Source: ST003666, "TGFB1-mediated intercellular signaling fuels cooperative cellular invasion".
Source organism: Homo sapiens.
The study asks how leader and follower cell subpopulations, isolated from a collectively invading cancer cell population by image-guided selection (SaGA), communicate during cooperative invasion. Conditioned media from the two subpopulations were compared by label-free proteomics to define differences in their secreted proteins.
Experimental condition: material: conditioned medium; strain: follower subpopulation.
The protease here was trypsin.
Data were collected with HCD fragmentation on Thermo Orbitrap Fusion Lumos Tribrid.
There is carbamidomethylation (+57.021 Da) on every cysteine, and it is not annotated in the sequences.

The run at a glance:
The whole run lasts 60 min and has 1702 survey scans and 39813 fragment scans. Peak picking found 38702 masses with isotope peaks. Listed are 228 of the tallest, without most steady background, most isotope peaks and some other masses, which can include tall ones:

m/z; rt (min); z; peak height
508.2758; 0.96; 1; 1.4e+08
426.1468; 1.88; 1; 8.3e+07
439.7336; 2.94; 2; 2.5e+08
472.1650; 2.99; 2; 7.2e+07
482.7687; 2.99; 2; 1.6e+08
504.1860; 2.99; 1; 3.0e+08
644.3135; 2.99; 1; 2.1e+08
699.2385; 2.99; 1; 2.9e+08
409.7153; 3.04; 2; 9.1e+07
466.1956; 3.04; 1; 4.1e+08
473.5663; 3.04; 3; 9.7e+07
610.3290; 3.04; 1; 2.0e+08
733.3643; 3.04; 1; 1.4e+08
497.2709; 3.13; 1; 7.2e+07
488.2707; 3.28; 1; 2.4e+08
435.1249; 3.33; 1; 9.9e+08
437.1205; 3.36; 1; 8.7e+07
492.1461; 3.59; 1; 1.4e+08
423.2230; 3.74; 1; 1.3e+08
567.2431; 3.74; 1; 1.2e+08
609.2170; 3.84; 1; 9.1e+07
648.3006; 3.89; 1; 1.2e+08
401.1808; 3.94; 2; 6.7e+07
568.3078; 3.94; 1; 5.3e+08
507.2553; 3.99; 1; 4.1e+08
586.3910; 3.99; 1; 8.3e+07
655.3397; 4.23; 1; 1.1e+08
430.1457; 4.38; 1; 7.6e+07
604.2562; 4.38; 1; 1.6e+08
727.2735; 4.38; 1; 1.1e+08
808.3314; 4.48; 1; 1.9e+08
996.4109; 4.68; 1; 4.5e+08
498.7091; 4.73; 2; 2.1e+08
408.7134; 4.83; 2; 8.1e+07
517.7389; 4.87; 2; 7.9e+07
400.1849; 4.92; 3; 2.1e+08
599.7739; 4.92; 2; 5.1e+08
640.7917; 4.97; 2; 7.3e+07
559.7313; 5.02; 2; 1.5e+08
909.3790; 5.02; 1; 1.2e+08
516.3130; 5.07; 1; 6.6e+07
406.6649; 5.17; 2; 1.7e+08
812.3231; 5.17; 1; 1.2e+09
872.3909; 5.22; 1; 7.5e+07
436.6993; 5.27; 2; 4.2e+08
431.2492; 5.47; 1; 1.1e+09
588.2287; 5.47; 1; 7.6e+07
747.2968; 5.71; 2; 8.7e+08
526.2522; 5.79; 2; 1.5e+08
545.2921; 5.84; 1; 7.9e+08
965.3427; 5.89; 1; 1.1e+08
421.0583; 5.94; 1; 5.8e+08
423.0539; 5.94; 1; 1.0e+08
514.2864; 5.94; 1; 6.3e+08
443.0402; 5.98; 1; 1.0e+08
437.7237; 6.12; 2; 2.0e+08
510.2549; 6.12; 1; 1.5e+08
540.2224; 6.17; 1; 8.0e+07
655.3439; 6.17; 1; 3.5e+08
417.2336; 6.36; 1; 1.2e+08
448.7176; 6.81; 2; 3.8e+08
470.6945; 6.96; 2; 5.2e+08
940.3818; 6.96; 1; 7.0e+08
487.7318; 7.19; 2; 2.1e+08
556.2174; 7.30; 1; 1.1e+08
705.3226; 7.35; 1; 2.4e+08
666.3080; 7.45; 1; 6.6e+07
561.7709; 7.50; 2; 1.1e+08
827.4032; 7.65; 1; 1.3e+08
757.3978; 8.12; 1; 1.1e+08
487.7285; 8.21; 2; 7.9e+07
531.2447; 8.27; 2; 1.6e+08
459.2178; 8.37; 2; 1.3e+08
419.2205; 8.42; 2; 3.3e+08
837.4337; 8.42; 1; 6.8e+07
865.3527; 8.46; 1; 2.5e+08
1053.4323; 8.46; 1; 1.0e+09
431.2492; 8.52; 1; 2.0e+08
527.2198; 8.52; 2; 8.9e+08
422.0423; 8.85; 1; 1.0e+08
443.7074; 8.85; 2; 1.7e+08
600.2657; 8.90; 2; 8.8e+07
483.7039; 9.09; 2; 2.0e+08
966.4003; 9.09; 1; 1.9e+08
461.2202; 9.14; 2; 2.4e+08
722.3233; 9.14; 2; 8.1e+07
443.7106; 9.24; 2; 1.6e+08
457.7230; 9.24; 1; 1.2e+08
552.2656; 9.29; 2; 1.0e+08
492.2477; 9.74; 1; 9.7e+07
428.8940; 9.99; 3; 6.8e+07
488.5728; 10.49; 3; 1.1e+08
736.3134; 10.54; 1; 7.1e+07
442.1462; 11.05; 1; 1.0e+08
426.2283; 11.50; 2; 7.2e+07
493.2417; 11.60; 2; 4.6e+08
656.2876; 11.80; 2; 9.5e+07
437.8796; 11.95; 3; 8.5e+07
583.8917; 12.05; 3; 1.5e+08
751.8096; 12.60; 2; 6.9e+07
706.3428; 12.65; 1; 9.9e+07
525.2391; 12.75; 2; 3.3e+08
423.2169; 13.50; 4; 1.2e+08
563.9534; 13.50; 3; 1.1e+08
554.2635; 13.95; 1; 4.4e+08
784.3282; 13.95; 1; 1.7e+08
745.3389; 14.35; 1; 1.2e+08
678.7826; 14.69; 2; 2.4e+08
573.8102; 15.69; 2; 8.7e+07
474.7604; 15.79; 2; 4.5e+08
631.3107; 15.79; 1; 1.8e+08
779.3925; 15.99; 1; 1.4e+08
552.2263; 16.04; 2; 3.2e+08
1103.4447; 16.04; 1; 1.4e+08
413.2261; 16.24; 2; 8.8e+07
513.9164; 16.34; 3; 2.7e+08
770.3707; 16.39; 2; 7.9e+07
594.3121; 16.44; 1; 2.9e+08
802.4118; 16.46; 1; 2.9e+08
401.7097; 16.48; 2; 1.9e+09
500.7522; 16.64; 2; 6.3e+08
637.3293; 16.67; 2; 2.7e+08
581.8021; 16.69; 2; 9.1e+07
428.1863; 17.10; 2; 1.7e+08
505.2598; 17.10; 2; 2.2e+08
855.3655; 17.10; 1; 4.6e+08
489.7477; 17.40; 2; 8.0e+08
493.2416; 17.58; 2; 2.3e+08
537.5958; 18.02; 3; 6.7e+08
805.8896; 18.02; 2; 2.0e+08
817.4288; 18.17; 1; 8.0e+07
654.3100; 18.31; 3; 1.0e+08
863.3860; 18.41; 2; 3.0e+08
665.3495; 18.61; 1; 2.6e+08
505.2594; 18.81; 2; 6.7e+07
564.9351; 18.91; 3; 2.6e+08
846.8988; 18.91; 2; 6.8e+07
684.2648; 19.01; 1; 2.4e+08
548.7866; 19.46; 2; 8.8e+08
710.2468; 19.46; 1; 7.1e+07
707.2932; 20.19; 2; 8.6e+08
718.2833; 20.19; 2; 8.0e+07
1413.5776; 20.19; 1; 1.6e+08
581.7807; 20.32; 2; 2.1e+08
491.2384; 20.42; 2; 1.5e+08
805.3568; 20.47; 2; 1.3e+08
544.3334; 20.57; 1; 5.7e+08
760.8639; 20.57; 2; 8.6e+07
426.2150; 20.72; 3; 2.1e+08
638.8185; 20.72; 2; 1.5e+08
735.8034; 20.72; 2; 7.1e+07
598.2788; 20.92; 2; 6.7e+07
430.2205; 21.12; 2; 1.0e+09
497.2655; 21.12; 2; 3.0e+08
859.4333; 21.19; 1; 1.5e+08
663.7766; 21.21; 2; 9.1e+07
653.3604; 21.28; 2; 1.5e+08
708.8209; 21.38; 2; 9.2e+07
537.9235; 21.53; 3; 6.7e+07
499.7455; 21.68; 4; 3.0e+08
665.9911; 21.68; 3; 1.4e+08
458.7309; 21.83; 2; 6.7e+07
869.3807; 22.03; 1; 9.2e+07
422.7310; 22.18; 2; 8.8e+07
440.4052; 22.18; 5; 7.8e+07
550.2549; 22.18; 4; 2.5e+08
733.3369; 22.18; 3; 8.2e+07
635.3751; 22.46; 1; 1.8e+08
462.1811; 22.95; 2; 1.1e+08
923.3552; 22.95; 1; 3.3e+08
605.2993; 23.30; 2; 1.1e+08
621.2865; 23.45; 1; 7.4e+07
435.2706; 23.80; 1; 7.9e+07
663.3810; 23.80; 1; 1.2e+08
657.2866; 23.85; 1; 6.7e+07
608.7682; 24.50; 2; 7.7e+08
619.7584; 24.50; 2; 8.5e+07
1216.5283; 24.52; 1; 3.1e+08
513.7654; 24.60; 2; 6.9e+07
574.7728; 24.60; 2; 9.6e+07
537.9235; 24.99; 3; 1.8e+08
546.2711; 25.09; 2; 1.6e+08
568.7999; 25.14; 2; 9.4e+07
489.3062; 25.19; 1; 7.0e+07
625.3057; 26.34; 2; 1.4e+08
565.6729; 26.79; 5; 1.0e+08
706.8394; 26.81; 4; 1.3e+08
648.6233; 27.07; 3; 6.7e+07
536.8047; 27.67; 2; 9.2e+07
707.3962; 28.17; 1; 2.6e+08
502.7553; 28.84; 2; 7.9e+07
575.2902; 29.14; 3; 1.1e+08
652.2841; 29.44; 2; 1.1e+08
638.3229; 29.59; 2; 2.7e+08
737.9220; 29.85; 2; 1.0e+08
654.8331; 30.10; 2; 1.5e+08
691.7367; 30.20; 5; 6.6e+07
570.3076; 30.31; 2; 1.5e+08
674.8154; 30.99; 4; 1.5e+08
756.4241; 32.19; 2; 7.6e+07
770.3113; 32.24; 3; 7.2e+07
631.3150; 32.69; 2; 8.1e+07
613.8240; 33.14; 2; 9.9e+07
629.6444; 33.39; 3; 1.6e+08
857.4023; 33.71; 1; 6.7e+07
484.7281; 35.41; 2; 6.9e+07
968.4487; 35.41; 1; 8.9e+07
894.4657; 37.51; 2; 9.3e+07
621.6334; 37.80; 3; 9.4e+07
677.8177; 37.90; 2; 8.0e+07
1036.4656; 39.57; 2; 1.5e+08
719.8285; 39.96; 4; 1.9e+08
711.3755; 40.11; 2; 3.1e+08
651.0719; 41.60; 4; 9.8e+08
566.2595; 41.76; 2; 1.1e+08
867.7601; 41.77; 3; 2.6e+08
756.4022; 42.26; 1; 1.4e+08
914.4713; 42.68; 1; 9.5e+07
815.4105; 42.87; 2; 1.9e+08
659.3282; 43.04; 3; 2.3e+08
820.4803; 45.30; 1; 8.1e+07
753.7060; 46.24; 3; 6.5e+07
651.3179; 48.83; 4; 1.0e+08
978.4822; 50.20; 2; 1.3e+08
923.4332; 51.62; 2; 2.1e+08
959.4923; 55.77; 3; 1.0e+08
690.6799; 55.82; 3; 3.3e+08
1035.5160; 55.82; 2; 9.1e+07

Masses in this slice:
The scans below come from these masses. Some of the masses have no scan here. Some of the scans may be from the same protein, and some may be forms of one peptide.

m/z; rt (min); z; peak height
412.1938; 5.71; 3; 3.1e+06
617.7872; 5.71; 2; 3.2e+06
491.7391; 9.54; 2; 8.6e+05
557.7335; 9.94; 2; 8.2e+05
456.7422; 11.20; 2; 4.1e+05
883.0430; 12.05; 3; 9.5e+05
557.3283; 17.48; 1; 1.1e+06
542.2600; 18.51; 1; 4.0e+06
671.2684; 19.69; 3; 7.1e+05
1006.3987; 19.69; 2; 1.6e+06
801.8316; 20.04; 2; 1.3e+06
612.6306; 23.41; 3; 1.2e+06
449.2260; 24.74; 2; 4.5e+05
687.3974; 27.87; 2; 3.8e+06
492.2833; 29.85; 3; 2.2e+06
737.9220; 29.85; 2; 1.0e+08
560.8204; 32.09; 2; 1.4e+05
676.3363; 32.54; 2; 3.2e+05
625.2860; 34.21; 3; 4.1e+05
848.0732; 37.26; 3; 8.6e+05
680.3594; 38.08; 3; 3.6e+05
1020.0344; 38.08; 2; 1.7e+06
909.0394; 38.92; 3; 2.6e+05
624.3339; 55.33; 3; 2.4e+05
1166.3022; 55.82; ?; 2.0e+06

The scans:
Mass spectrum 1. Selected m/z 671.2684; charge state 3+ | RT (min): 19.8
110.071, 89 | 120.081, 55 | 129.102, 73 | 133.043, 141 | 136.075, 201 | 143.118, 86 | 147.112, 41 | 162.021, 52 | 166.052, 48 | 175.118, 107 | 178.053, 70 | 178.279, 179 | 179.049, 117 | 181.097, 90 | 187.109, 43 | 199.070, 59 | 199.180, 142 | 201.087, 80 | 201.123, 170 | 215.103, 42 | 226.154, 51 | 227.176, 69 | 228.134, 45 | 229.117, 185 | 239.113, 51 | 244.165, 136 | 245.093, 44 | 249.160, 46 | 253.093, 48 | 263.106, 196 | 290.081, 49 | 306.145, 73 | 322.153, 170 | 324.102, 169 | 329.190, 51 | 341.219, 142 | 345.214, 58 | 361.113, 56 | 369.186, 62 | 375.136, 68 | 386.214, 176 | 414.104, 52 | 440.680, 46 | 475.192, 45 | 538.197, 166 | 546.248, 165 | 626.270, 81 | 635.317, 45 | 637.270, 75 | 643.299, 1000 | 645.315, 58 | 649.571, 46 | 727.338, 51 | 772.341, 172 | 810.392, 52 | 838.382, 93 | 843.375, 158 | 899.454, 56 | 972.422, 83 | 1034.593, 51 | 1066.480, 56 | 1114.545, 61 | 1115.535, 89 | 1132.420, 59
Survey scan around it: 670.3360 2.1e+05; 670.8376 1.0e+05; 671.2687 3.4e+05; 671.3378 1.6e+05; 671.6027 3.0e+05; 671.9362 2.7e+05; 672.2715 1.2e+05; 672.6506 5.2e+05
Peak identities:
133.043: C(cam) immonium
136.075: Y immonium
175.118: y1
187.109: internal VD-CO
201.087: internal EA
215.103: internal VD
290.081: internal EC
322.153: y6^2+
324.102: b2
329.190: y3
369.186: y4-NH3
375.136: internal CVD
386.214: y4
538.197: b4
546.248: y5
626.270: y6-NH3
637.270: b5
643.299: y6
772.341: y7
843.375: y8
972.422: y9
Candidate: YCVDVNECEAEPCGPGR
Match confidence: firm, 99%
From: Latent-transforming growth factor beta-binding protein 3 (LTBP3, Q9NS15)

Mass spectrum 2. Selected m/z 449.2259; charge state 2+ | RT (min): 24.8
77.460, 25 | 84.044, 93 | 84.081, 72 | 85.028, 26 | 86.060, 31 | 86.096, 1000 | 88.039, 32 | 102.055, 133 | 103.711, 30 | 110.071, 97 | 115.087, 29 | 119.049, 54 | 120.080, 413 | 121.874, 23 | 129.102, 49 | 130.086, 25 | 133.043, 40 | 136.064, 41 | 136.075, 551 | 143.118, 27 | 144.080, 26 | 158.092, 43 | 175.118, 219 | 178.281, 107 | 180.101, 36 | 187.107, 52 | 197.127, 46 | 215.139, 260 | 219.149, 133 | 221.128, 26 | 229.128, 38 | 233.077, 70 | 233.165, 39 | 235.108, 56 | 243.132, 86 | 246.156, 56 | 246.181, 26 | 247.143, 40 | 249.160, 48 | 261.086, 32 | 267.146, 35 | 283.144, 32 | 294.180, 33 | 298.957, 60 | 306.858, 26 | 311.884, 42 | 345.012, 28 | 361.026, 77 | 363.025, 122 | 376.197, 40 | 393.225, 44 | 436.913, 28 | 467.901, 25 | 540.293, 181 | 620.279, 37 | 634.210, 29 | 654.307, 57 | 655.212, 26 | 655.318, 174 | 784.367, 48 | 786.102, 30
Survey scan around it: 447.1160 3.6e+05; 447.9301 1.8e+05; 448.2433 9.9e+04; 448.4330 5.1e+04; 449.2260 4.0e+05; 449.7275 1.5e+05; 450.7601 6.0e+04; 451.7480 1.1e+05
Peak identities:
84.044: E-H2O immonium
86.096: L/I immonium
88.039: D immonium
102.055: E immonium
120.080: F immonium
158.092: y1-NH3
175.118: y1
215.139: a2
229.128: y2-NH3
243.132: b2
246.156: y2
376.197: y3-NH3
393.225: y3
540.293: y4
655.318: y5
784.367: y6
Candidate: LEDFFAR
Match confidence: firm, 99%
From: Glucose-6-phosphate 1-dehydrogenase (G6PD, P11413) (or a close relative)

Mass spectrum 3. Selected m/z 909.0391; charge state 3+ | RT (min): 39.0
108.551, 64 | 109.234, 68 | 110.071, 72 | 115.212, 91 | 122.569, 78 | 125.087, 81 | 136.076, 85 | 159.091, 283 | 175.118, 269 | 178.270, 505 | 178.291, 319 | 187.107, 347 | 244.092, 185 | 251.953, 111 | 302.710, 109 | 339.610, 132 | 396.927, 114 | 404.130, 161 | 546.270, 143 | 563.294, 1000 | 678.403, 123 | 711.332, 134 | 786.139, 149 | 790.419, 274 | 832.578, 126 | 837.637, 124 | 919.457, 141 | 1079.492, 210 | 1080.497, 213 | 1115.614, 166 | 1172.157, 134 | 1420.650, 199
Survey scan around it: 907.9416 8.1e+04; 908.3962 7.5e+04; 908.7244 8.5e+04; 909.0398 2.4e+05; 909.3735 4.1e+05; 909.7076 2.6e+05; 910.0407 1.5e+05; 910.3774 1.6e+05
Peak identities:
159.091: W immonium
175.118: y1
187.107: a2
244.092: internal NE
546.270: y5-NH3
563.294: y5
790.419: y7
919.457: y8
1079.492: y9
1080.497: y9 13C
Candidate: DVNECAEGSPCSPGWCENLPGSFR
Match confidence: tentative, 60%
From: Latent-transforming growth factor beta-binding protein 3 (LTBP3, Q9NS15), if the peptide is right

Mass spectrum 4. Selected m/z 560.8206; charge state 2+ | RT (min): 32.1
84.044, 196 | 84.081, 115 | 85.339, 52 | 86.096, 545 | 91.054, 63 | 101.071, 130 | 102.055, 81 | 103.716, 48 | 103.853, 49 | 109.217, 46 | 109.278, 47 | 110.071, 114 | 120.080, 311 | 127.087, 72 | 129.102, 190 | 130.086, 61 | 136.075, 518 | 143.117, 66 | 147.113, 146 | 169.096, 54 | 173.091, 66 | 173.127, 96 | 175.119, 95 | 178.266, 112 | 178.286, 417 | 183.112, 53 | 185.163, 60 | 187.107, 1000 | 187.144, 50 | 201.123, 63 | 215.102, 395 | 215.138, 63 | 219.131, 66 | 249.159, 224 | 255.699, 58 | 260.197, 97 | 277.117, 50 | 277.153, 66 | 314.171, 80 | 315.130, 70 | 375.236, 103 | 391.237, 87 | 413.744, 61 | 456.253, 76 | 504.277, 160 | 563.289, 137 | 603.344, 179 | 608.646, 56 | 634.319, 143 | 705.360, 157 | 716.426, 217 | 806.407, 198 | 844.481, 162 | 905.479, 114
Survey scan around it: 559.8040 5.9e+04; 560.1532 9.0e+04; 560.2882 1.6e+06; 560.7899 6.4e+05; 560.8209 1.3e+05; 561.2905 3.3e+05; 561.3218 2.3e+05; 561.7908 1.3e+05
Peak identities:
84.044: E-H2O immonium
86.096: L/I immonium
101.071: Q immonium
102.055: E immonium
136.075: Y immonium
175.119: y1
249.159: a2
277.153: b2
375.236: y3
413.744: y7-H2O^2+
504.277: y4
603.344: y5
716.426: y6
844.481: y7
Candidate: YLQLVEISR
Match confidence: firm, 99%
From: Alpha-2-HS-glycoprotein (AHSG, P12763, Bos taurus), a common contaminant

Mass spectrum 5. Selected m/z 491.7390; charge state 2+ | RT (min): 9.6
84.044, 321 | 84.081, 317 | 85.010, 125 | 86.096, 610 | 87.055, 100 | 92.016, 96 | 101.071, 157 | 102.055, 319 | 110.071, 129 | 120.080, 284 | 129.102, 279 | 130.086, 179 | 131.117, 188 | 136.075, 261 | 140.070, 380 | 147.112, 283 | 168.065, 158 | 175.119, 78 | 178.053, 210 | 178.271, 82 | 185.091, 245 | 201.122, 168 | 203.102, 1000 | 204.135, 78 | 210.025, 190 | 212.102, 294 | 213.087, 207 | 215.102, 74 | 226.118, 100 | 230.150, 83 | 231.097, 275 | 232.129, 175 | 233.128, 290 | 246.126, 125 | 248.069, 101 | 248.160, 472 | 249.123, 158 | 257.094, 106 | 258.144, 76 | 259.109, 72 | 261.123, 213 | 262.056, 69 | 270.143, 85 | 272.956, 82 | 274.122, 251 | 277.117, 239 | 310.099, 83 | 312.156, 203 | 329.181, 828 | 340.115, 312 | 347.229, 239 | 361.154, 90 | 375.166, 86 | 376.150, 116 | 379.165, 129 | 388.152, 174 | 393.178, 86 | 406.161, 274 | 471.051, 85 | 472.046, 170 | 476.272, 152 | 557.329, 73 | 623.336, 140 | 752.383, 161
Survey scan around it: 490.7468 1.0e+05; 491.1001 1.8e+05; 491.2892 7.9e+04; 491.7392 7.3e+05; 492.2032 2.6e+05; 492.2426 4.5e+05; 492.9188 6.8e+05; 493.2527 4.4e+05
Peak identities:
84.044: E-H2O immonium
84.081: K-NH3 immonium
102.055: E immonium
120.080: F immonium
129.102: y1-H2O
130.086: y1-NH3
147.112: y1
203.102: a2
213.087: b2-H2O
230.150: y2-H2O
231.097: b2
248.160: y2
347.229: y3
388.152: internal EEF-H2O
406.161: internal EEF
476.272: y4
623.336: y5
752.383: y6
Candidate: TEEFEVTK
Match confidence: firm, 99%
From: Myeloid-derived growth factor (MYDGF, Q969H8)

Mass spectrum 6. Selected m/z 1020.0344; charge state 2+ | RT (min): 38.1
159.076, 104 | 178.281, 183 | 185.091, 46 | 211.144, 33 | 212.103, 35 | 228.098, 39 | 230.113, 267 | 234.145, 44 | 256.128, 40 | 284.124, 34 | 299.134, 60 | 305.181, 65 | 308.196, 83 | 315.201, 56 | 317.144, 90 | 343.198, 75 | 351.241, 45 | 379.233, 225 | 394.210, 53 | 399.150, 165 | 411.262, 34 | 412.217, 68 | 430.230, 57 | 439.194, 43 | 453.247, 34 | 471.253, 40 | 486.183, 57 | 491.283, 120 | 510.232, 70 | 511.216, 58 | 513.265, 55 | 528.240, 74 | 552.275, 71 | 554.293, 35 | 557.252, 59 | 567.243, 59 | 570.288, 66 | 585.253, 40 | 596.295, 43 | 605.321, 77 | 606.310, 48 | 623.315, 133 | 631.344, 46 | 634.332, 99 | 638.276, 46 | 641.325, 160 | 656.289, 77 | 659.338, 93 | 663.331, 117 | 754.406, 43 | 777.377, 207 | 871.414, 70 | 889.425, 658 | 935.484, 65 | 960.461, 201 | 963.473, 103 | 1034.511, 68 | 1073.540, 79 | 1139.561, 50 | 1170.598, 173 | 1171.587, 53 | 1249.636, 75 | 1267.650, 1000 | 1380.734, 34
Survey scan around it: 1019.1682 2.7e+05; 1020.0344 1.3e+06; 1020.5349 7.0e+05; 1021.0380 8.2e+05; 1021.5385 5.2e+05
Peak identities:
159.076: b2
211.144: internal LP
212.103: b3-H2O
230.113: b3
234.145: y2
284.124: internal PEG
305.181: y3
308.196: internal LPP
315.201: a4
317.144: internal STGA
343.198: b4
379.233: internal ALPP
399.150: internal PEGD
412.217: b5-H2O
430.230: b5
486.183: internal PEGDS
491.283: y5
513.265: b6-H2O
570.288: b7-H2O
585.253: internal PEGDSV
606.310: y6
631.344: a8
634.332: y13^2+
641.325: b8-H2O
659.338: b8
663.331: y7
754.406: b9-H2O
871.414: y9-H2O
889.425: y9
960.461: y10
1073.540: y11
1170.598: y12
1249.636: y13-H2O
1267.650: y13
1380.734: y14
Candidate: TGALSTGALPPLAPEGDSVASK
Match confidence: firm, 99%
From: Latent-transforming growth factor beta-binding protein 3 (LTBP3, Q9NS15)

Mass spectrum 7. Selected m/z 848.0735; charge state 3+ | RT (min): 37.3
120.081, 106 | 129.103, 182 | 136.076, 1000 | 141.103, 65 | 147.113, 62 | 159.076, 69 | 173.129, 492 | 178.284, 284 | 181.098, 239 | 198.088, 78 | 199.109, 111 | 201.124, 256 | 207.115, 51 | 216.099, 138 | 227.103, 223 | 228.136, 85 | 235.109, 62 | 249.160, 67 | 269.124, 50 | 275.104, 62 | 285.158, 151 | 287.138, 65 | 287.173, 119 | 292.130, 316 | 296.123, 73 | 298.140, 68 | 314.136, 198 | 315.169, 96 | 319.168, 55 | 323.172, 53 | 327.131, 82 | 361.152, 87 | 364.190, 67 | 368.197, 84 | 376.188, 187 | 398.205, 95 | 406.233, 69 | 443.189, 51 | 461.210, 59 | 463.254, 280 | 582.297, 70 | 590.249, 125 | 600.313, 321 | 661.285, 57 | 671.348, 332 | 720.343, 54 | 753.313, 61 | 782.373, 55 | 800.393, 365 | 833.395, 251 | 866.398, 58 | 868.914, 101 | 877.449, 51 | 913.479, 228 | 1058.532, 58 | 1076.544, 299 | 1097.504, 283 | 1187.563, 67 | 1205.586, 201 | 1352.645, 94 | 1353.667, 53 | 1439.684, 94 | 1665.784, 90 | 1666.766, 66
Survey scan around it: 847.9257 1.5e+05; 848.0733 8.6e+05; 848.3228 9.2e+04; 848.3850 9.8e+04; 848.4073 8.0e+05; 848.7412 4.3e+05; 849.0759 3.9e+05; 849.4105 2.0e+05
Peak identities:
120.081: F immonium
129.103: y1-H2O
136.076: Y immonium
147.113: y1
159.076: internal SA
173.129: a2
198.088: internal QS-H2O
199.109: internal PE-CO
201.124: b2
207.115: internal SF-CO
216.099: internal QS
227.103: internal PE
228.136: internal AGV
235.109: internal SF
269.124: internal QSA-H2O
287.138: internal QSA
287.173: y3-H2O
292.130: internal YQ
296.123: internal PES-H2O
298.140: internal APE
314.136: internal PES
315.169: internal SAGV
364.190: b3
406.233: y4
463.254: y5
582.297: y6-H2O
590.249: internal PESFE
600.313: y6
671.348: y7
720.343: y13^2+
753.313: internal PESFEY
800.393: y8
833.395: y15^2+
868.914: y16^2+
877.449: b9
913.479: y9
1058.532: y10-H2O
1076.544: y10
1205.586: y11
1352.645: y12
1439.684: y13
1665.784: y15
Candidate: SLYQSAGVAPESFEYIEAHGTGTK
Match confidence: firm, 99%
From: Fatty acid synthase (FASN, P49327)

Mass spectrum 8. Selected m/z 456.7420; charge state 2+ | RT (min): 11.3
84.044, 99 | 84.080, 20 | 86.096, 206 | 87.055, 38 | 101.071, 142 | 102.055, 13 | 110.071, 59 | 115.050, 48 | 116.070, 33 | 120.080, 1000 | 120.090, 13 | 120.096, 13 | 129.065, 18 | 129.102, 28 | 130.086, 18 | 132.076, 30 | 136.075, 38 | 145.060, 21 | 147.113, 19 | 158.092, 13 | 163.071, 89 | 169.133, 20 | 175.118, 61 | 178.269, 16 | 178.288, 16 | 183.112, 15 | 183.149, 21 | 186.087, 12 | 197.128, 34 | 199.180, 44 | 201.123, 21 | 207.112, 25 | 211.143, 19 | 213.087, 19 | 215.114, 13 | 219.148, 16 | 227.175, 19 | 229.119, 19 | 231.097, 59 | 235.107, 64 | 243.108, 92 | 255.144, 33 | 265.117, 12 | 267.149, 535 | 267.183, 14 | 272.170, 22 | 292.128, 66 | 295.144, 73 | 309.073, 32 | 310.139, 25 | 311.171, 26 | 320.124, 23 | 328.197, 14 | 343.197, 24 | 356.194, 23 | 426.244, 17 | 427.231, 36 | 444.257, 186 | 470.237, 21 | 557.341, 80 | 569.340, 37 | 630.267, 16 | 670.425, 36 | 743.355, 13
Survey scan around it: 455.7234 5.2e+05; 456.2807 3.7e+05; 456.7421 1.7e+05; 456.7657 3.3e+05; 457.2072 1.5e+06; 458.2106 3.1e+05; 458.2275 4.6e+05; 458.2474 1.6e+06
Peak identities:
86.096: L/I immonium
158.092: y1-NH3
175.118: y1
201.123: a2
229.119: b2
255.144: y2-NH3
272.170: y2
569.340: y5
Candidate: LDDPTVPR
Match confidence: tentative, 40%
From: Glucose-6-phosphate 1-dehydrogenase (G6PD, P11413), if the peptide is right

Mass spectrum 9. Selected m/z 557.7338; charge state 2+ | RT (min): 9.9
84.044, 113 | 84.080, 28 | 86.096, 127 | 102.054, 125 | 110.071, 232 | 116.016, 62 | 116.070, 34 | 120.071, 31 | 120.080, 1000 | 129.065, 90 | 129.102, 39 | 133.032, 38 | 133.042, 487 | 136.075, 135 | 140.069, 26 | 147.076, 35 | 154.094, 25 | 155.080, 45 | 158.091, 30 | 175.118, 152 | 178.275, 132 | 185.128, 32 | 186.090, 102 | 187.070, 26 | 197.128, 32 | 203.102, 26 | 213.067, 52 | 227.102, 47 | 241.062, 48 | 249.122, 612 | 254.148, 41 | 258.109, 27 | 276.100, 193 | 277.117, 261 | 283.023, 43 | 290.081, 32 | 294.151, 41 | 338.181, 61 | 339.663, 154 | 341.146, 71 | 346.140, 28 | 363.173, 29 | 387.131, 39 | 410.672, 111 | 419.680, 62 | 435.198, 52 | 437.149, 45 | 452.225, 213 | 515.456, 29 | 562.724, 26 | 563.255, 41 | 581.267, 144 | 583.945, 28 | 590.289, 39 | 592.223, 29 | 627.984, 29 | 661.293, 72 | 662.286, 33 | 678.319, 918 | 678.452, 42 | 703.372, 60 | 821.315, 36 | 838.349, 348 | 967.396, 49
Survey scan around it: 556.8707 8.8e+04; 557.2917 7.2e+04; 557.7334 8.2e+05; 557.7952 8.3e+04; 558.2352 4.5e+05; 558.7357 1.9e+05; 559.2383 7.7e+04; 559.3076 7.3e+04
Peak identities:
84.044: E-H2O immonium
102.054: E immonium
120.080: F immonium
133.042: C(cam) immonium
136.075: Y immonium
158.091: y1-NH3
175.118: y1
227.102: internal PE
249.122: a2
277.117: b2
290.081: internal EC
338.181: y2
339.663: y5^2+
341.146: internal PEN
387.131: internal ECP
410.672: y6-H2O^2+
419.680: y6^2+
435.198: y3-NH3
437.149: b3
452.225: y3
563.255: y4-H2O
581.267: y4
661.293: y5-NH3
678.319: y5
821.315: y6-NH3
838.349: y6
967.396: y7
Candidate: FECPENYR
Match confidence: firm, 99%
From: Fibulin-1 (FBLN1, P23142)

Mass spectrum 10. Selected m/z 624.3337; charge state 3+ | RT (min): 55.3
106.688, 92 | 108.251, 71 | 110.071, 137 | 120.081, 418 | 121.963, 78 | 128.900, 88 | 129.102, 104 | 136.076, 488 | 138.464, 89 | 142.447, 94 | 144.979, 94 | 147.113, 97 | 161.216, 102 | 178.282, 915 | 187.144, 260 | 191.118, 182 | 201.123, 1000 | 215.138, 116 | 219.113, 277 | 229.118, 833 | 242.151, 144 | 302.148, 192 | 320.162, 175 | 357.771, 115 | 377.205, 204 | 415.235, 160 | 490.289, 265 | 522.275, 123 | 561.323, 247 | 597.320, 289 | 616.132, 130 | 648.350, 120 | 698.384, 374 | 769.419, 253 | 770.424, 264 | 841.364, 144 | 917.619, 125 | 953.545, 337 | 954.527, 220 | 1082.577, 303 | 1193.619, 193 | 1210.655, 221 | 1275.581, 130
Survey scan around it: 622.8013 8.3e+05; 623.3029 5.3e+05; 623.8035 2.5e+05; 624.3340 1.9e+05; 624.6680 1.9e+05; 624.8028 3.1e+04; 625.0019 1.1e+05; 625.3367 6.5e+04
Peak identities:
110.071: H immonium
120.081: F immonium
129.102: y1-H2O
147.113: y1
187.144: internal TL-CO
191.118: internal FA-CO
201.123: a2
215.138: internal TL
219.113: internal FA
229.118: b2
242.151: internal LQ
302.148: internal FAT-H2O
320.162: internal FAT
377.205: y3
490.289: y4
561.323: y5
597.320: y11-NH3^2+
698.384: y6
769.419: y7
953.545: y9
1082.577: y10
1193.619: y11-NH3
1210.655: y11
Candidate: VEFATLQEALAHALTEK
Match confidence: firm, 99%
From: Nuclear mitotic apparatus protein 1 (NUMA1, Q14980)

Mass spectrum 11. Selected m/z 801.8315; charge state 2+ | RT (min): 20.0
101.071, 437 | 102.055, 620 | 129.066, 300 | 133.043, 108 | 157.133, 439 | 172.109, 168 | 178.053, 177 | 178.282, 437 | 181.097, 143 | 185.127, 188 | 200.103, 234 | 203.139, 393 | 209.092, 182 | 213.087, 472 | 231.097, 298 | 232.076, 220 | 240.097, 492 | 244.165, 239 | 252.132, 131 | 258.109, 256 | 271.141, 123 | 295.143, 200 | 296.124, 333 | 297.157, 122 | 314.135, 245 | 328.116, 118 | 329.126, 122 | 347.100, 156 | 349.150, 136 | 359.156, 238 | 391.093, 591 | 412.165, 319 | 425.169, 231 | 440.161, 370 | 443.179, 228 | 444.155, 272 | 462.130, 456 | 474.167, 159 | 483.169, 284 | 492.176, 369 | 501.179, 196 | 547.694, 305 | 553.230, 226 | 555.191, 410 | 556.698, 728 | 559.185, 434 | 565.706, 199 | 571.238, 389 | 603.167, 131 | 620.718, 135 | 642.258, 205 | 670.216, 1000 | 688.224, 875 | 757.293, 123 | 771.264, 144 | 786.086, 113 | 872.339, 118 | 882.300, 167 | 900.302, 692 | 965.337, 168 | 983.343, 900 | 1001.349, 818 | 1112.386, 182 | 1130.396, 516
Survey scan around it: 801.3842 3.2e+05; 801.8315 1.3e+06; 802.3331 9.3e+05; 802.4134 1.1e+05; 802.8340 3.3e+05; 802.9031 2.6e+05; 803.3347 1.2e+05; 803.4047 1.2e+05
Peak identities:
101.071: Q immonium
102.055: a1
133.043: C(cam) immonium
185.127: y2-H2O
203.139: y2
209.092: b2-H2O
271.141: internal QAA
296.124: internal PDT-H2O
314.135: internal PDT
328.116: internal DDP
329.126: internal PAC
347.100: internal ACD
359.156: internal TEQ
391.093: internal CDD
440.161: b4-H2O
443.179: internal PDTE
444.155: internal PACD
462.130: internal ACDD
555.191: b5-H2O
559.185: internal PACDD
571.238: internal PDTEQ
670.216: b6-H2O
688.224: b6
882.300: b8-H2O
900.302: b8
983.343: b9-H2O
1001.349: b9
1112.386: b10-H2O
1130.396: b10
Candidate: EPACDDPDTEQAALA
Match confidence: good, 90%
From: Alpha-2-HS-glycoprotein (AHSG, P12763, Bos taurus), a common contaminant

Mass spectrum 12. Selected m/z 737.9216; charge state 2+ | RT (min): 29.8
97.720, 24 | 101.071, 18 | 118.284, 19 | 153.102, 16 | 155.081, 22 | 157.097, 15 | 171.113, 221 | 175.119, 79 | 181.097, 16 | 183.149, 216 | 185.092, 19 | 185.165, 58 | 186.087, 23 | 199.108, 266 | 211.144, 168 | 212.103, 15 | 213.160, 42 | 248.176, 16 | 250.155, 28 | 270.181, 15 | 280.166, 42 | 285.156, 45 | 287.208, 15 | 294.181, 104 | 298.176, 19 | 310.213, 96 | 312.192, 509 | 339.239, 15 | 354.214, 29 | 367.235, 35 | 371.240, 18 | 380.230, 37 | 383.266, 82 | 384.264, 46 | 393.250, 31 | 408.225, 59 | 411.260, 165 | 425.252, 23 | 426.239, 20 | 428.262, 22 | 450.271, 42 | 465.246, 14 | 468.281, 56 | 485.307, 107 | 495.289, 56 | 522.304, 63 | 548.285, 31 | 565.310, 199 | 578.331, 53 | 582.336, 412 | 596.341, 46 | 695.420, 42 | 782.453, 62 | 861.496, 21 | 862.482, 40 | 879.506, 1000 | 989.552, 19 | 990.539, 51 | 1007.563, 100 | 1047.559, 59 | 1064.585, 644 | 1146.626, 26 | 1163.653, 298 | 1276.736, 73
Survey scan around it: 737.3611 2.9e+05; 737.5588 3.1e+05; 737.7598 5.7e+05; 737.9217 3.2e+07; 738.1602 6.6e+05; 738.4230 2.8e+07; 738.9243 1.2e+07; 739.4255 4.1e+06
Peak identities:
101.071: Q immonium
155.081: internal PG
157.097: internal VG
171.113: a2
175.119: y1
181.097: b2-H2O
183.149: internal PI-CO
185.092: internal PS
185.165: internal IV-CO
186.087: internal GQ
199.108: b2
211.144: internal PI
212.103: internal PGG
213.160: internal IV
270.181: internal IVG
280.166: internal PSI-H2O
285.156: internal VGQ
294.181: b3-H2O
298.176: internal PSI
310.213: internal PIV
312.192: b3
354.214: y3-NH3
367.235: internal PIVG
371.240: y3
383.266: a4
393.250: b4-H2O
408.225: internal PGGPV
411.260: b4
428.262: y4
450.271: b5-H2O
468.281: b5
495.289: internal PIVGQ
565.310: y6-NH3
578.331: b6-H2O
582.336: y6
596.341: b6
695.420: y7
782.453: y8
861.496: y9-H2O
862.482: y9-NH3
879.506: y9
989.552: y10-H2O
990.539: y10-NH3
1007.563: y10
1047.559: y11-NH3
1064.585: y11
1146.626: y12-NH3
1163.653: y12
1276.736: y13
Candidate: TPIVGQPSIPGGPVR
Match confidence: firm, 99%
From: Alpha-2-HS-glycoprotein (AHSG, P12763, Bos taurus), a common contaminant

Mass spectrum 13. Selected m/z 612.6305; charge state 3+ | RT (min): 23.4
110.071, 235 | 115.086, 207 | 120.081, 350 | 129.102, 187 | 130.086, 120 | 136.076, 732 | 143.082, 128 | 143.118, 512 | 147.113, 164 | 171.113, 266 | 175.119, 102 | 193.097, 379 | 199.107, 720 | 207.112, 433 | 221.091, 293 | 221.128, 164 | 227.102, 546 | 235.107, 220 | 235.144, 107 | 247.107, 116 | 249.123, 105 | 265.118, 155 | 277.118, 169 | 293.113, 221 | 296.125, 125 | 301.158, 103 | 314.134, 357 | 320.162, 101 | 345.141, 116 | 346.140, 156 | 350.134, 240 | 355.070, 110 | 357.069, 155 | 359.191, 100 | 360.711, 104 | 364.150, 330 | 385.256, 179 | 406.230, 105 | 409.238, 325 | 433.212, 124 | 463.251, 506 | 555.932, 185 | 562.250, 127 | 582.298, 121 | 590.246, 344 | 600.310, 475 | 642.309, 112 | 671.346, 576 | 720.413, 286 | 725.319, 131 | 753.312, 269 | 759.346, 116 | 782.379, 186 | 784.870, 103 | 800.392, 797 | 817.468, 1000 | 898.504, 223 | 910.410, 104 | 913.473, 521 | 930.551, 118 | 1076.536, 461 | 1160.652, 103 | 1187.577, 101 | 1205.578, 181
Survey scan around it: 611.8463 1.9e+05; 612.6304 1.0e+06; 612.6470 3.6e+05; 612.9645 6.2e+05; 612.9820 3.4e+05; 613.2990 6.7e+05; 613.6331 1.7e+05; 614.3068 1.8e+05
Relative to scan 7, this peptide measures about 706.33 Da lighter. Shared peaks include scan 7's y4, y5, y6, y7, y8, y9, y10 and y11.
Peak identities:
110.071: H immonium
120.081: F immonium
129.102: y1-H2O
130.086: y1-NH3
136.076: Y immonium
143.118: a2
147.113: y1
171.113: b2
296.125: internal PES-H2O
314.134: internal PES
346.140: internal ESF-H2O
364.150: internal ESF
406.230: y4
463.251: y5
555.932: y15^3+
582.298: y6-H2O
590.246: internal PESFE
600.310: y6
671.346: y7
753.312: internal PESFEY
782.379: y8-H2O
784.870: y14^2+
800.392: y8
913.473: y9
1076.536: y10
1187.577: y11-H2O
1205.578: y11
Candidate: VAPESFEYIEAHGTGTK
Match confidence: firm, 99%
From: Fatty acid synthase (FASN, P49327)

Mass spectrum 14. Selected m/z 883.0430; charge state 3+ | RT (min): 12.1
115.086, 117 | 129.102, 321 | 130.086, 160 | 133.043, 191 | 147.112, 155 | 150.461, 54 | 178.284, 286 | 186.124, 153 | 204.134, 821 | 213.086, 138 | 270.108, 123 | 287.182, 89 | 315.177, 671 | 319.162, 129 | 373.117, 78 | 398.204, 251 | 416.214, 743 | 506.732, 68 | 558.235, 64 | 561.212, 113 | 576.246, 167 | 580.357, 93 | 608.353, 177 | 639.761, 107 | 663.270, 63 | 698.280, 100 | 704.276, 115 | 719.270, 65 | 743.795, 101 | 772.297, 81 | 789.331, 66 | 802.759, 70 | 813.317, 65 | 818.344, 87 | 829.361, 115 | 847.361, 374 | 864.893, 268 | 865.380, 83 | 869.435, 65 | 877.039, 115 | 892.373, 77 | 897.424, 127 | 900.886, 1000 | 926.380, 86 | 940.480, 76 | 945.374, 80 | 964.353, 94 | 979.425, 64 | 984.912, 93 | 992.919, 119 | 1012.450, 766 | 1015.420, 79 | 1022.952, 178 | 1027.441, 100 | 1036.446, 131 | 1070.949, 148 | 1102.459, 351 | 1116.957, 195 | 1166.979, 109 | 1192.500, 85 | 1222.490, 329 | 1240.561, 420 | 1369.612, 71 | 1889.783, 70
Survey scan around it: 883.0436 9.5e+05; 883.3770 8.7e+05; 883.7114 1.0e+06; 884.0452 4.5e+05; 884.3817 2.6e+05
Peak identities:
129.102: y1-H2O
130.086: y1-NH3
133.043: C(cam) immonium
147.112: y1
186.124: y2-H2O
204.134: y2
213.086: internal DP
270.108: internal PDG
287.182: a3
315.177: b3
319.162: y3
373.117: internal CPD
398.204: y4-H2O
416.214: y4
506.732: b9^2+
558.235: y5-H2O
561.212: internal DECR
576.246: y5
580.357: a6
608.353: b6
639.761: y11^2+
663.270: y6
698.280: internal PPVCED
704.276: y12^2+
818.344: y14^2+
829.361: y8-H2O
847.361: y8
869.435: a8
877.039: precursor-H2O^3+
892.373: b15-NH3^2+
897.424: b8
900.886: b15^2+
945.374: y9-NH3
992.919: b17^2+
1012.450: b9
1027.441: b18-H2O^2+
1036.446: b18^2+
1166.979: y20^2+
1222.490: b21^2+
1240.561: b11
1369.612: b12
Candidate: ASRPPVCEDIDECRDPSSCPDGK
Match confidence: firm, 99%
From: Latent-transforming growth factor beta-binding protein 3 (LTBP3, Q9NS15)

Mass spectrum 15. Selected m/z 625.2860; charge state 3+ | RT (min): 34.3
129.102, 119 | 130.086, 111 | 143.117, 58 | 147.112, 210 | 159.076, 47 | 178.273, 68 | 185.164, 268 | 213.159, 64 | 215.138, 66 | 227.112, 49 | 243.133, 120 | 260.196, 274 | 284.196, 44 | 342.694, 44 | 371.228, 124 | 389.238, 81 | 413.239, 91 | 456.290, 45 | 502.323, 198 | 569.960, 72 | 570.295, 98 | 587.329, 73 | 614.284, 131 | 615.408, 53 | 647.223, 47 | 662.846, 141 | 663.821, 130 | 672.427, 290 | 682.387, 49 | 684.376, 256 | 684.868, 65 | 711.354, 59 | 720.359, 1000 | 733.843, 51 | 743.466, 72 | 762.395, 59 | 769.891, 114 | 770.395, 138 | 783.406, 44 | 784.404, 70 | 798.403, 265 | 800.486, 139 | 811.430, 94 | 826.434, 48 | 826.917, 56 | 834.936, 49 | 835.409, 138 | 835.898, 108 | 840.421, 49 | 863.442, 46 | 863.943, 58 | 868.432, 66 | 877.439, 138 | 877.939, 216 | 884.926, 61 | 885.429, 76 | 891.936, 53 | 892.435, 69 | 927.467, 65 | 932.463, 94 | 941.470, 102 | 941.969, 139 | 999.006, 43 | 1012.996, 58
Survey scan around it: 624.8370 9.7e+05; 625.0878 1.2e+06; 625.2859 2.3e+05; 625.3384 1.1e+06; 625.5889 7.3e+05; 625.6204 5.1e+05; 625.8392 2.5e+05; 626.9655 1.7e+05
Peak identities:
342.694: y6^2+
570.295: y5-NH3
587.329: y5
647.223: b5
684.376: y6
Candidate: HSDFCLGCAAAPPAPFR
Match confidence: tentative, 55%
From: Tumor necrosis factor receptor superfamily member 12A (TNFRSF12A, Q9NP84), if the peptide is right

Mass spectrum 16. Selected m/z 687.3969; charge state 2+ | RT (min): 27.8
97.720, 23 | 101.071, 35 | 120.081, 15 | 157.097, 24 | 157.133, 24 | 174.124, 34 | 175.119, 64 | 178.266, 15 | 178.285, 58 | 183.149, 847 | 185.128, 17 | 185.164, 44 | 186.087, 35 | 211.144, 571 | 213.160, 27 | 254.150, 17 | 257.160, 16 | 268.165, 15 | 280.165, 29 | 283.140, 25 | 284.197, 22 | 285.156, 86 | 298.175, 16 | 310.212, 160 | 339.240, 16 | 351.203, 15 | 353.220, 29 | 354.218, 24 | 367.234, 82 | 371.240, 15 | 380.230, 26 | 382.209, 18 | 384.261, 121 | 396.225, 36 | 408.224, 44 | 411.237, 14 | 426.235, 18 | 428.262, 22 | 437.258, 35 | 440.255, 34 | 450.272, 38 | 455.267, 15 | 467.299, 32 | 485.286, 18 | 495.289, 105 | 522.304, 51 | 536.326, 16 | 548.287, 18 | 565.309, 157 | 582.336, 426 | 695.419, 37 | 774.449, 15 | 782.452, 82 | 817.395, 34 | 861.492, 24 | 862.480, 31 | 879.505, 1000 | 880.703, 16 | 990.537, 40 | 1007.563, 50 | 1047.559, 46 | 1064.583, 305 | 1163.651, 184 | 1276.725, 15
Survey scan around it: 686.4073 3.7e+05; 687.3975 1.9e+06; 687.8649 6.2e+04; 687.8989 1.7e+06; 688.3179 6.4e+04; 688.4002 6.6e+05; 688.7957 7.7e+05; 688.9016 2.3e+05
Against scan 12, the neutral mass is about 101.05 Da lighter. The peaks in common include scan 12's y4, y6, y7, y8, y9, y10, y11 and y12. Shifted by that mass: that scan's b3 to 211.144 (b2 here), b4 to 310.212 (b3 here), b5 to 367.234 (b4 here), b6 to 495.289 (b5 here).
Peak identities:
101.071: Q immonium
157.097: internal VG
175.119: y1
183.149: a2
185.164: internal IV-CO
186.087: internal GQ
211.144: b2
213.160: internal IV
254.150: internal GPV
257.160: y2-NH3
268.165: internal IPG
280.165: internal PSI-H2O
283.140: internal GQP
285.156: internal VGQ
298.175: internal PSI
310.212: b3
339.240: a4
354.218: y3-NH3
367.234: b4
371.240: y3
382.209: internal VGQP
408.224: internal PGGPV
411.237: y4-NH3
426.235: internal QPSI
428.262: y4
440.255: y9^2+
467.299: a5
485.286: y5
495.289: b5
565.309: y6-NH3
582.336: y6
695.419: y7
774.449: b8-H2O
782.452: y8
861.492: y9-H2O
862.480: y9-NH3
879.505: y9
990.537: y10-NH3
1007.563: y10
1047.559: y11-NH3
1064.583: y11
1163.651: y12
Candidate: PIVGQPSIPGGPVR
Match confidence: firm, 99%
From: Alpha-2-HS-glycoprotein (AHSG, P12763, Bos taurus), a common contaminant

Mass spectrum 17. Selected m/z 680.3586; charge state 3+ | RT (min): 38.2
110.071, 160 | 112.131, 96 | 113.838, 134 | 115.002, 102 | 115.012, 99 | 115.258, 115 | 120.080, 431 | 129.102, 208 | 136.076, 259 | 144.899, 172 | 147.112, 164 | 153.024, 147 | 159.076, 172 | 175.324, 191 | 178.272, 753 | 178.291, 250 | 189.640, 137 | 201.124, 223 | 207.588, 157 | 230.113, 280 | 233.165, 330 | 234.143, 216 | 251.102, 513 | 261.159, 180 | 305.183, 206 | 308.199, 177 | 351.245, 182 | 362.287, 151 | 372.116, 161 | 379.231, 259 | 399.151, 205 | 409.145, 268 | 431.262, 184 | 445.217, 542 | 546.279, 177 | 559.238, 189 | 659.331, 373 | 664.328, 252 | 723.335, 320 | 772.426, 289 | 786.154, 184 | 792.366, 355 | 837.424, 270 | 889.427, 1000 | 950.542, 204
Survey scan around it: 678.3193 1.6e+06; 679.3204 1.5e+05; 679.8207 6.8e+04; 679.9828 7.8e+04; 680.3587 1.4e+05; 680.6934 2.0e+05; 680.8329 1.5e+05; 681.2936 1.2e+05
Same neutral mass as scan 6, in a different charge state and at about the same time. The peaks in common include scan 6's b2, b3, b8, y2, y3 and y9.
Peak identities:
129.102: y1-H2O
147.112: y1
159.076: b2
230.113: b3
234.143: y2
305.183: y3
308.199: internal LPP
379.231: internal ALPP
399.151: internal PEGD
445.217: y9^2+
659.331: b8
772.426: b9
792.366: y8
889.427: y9
Candidate: TGALSTGALPPLAPEGDSVASK
Match confidence: good, 90%
From: Latent-transforming growth factor beta-binding protein 3 (LTBP3, Q9NS15)

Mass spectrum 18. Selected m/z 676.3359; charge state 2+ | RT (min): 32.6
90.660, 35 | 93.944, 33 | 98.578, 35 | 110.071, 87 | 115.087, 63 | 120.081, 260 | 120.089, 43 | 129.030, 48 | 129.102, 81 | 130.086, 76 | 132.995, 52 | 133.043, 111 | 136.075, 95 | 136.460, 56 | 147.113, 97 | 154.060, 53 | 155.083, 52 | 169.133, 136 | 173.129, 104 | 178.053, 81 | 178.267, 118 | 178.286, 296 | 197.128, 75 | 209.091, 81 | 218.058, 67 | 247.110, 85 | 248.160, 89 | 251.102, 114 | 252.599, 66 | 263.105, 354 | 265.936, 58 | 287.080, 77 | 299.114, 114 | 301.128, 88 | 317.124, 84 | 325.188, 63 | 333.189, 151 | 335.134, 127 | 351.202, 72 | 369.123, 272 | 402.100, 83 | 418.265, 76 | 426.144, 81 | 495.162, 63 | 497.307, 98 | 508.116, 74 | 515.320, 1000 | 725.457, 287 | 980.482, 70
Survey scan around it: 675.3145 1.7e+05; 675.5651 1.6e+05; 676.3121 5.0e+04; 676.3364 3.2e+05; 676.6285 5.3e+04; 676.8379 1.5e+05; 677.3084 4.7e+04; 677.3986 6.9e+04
Peak identities:
129.102: y1-H2O
130.086: y1-NH3
133.043: C(cam) immonium
147.113: y1
209.091: b2
248.160: y2
325.188: internal NPL
369.123: b3
418.265: y4
426.144: b4
495.162: b5-H2O
497.307: y5-H2O
515.320: y5
725.457: y7
Candidate: [-17.0265]-QPCGSNPLPGLTK
Match confidence: firm, 99%
From: Latent-transforming growth factor beta-binding protein 3 (LTBP3, Q9NS15)

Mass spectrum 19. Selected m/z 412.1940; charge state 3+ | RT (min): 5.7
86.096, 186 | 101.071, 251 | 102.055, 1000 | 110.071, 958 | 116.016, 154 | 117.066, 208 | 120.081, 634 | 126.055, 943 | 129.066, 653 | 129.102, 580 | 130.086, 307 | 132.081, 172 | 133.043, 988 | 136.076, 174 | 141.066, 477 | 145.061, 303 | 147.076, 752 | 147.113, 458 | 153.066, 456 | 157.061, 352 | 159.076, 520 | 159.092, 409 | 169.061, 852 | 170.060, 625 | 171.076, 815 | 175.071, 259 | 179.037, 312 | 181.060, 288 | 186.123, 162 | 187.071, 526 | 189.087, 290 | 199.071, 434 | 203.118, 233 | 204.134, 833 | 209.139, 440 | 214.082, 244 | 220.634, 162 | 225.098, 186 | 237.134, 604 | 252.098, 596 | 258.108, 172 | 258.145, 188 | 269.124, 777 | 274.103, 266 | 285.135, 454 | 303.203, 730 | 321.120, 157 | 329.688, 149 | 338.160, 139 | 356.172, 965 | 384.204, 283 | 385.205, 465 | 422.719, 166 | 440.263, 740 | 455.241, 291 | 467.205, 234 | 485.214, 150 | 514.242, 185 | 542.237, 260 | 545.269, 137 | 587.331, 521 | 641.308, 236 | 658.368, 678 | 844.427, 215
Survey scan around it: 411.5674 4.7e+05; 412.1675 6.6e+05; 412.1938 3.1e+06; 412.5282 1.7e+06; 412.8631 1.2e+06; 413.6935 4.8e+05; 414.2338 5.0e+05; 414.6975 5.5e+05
Peak identities:
102.055: a1
110.071: H immonium
120.081: F immonium
129.102: y1-H2O
130.086: y1-NH3
147.113: y1
186.123: y2-H2O
189.087: a2
199.071: b2-H2O
204.134: y2
220.634: y4^2+
258.108: internal GEA
274.103: internal SGE
303.203: y3
329.688: y6^2+
356.172: internal AFH
384.204: internal FHV
385.205: y7-H2O^2+
422.719: y8^2+
440.263: y4
455.241: internal AFHV
485.214: internal EAFH
587.331: y5
658.368: y6
844.427: y8
Candidate: ESSSGEAFHVGK
Match confidence: firm, 99%
From: Alpha-2-HS-glycoprotein (AHSG, P12763, Bos taurus), a common contaminant

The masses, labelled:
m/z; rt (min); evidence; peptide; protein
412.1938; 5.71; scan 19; ESSSGEAFHVGK; AHSG of Bos taurus, a contaminant
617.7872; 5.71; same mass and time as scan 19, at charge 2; ESSSGEAFHVGK; AHSG of Bos taurus, a contaminant
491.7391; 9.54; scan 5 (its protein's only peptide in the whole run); TEEFEVTK; MYDGF (rests on one peptide)
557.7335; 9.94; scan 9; FECPENYR; FBLN1
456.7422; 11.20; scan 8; LDDPTVPR (only a guess); G6PD, if the peptide is right
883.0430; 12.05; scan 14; ASRPPVCEDIDECRDPSSCPDGK; LTBP3
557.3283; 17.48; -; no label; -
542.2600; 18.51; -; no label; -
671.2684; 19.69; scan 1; YCVDVNECEAEPCGPGR; LTBP3
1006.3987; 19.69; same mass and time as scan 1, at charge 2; YCVDVNECEAEPCGPGR; LTBP3
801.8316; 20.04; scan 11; EPACDDPDTEQAALA; AHSG of Bos taurus, a contaminant
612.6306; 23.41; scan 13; VAPESFEYIEAHGTGTK; FASN
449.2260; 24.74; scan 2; LEDFFAR; G6PD (or a close relative)
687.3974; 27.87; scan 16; PIVGQPSIPGGPVR; AHSG of Bos taurus, a contaminant
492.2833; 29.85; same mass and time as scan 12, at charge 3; TPIVGQPSIPGGPVR; AHSG of Bos taurus, a contaminant
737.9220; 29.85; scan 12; TPIVGQPSIPGGPVR; AHSG of Bos taurus, a contaminant
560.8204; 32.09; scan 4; YLQLVEISR; AHSG of Bos taurus, a contaminant
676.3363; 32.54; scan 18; [-17.0265]-QPCGSNPLPGLTK; LTBP3
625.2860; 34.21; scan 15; HSDFCLGCAAAPPAPFR (uncertain); TNFRSF12A, if the peptide is right
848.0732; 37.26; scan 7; SLYQSAGVAPESFEYIEAHGTGTK; FASN
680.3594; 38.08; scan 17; TGALSTGALPPLAPEGDSVASK; LTBP3
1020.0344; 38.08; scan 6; TGALSTGALPPLAPEGDSVASK; LTBP3
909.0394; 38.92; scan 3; DVNECAEGSPCSPGWCENLPGSFR (uncertain); LTBP3, if the peptide is right
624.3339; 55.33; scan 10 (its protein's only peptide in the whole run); VEFATLQEALAHALTEK; NUMA1 (rests on one peptide)
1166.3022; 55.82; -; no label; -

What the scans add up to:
- Scans 1, 6, 14, 17 and 18: 4 peptides of Latent-transforming growth factor beta-binding protein 3 (LTBP3, Q9NS15). These scans cover residues 161-182, 287-299, 613-629 and 695-717 of its 1303 residues. Scan 3 may belong here too.
- Scans 4, 11, 12, 16 and 19: 5 peptides of Alpha-2-HS-glycoprotein (AHSG, P12763, Bos taurus), a common contaminant. These scans cover residues 29-43, 179-187 and 322-348 of its 359 residues.
- Scans 7 and 13: 2 peptides of Fatty acid synthase (FASN, P49327). These scans cover residues 275-298 of its 2511 residues.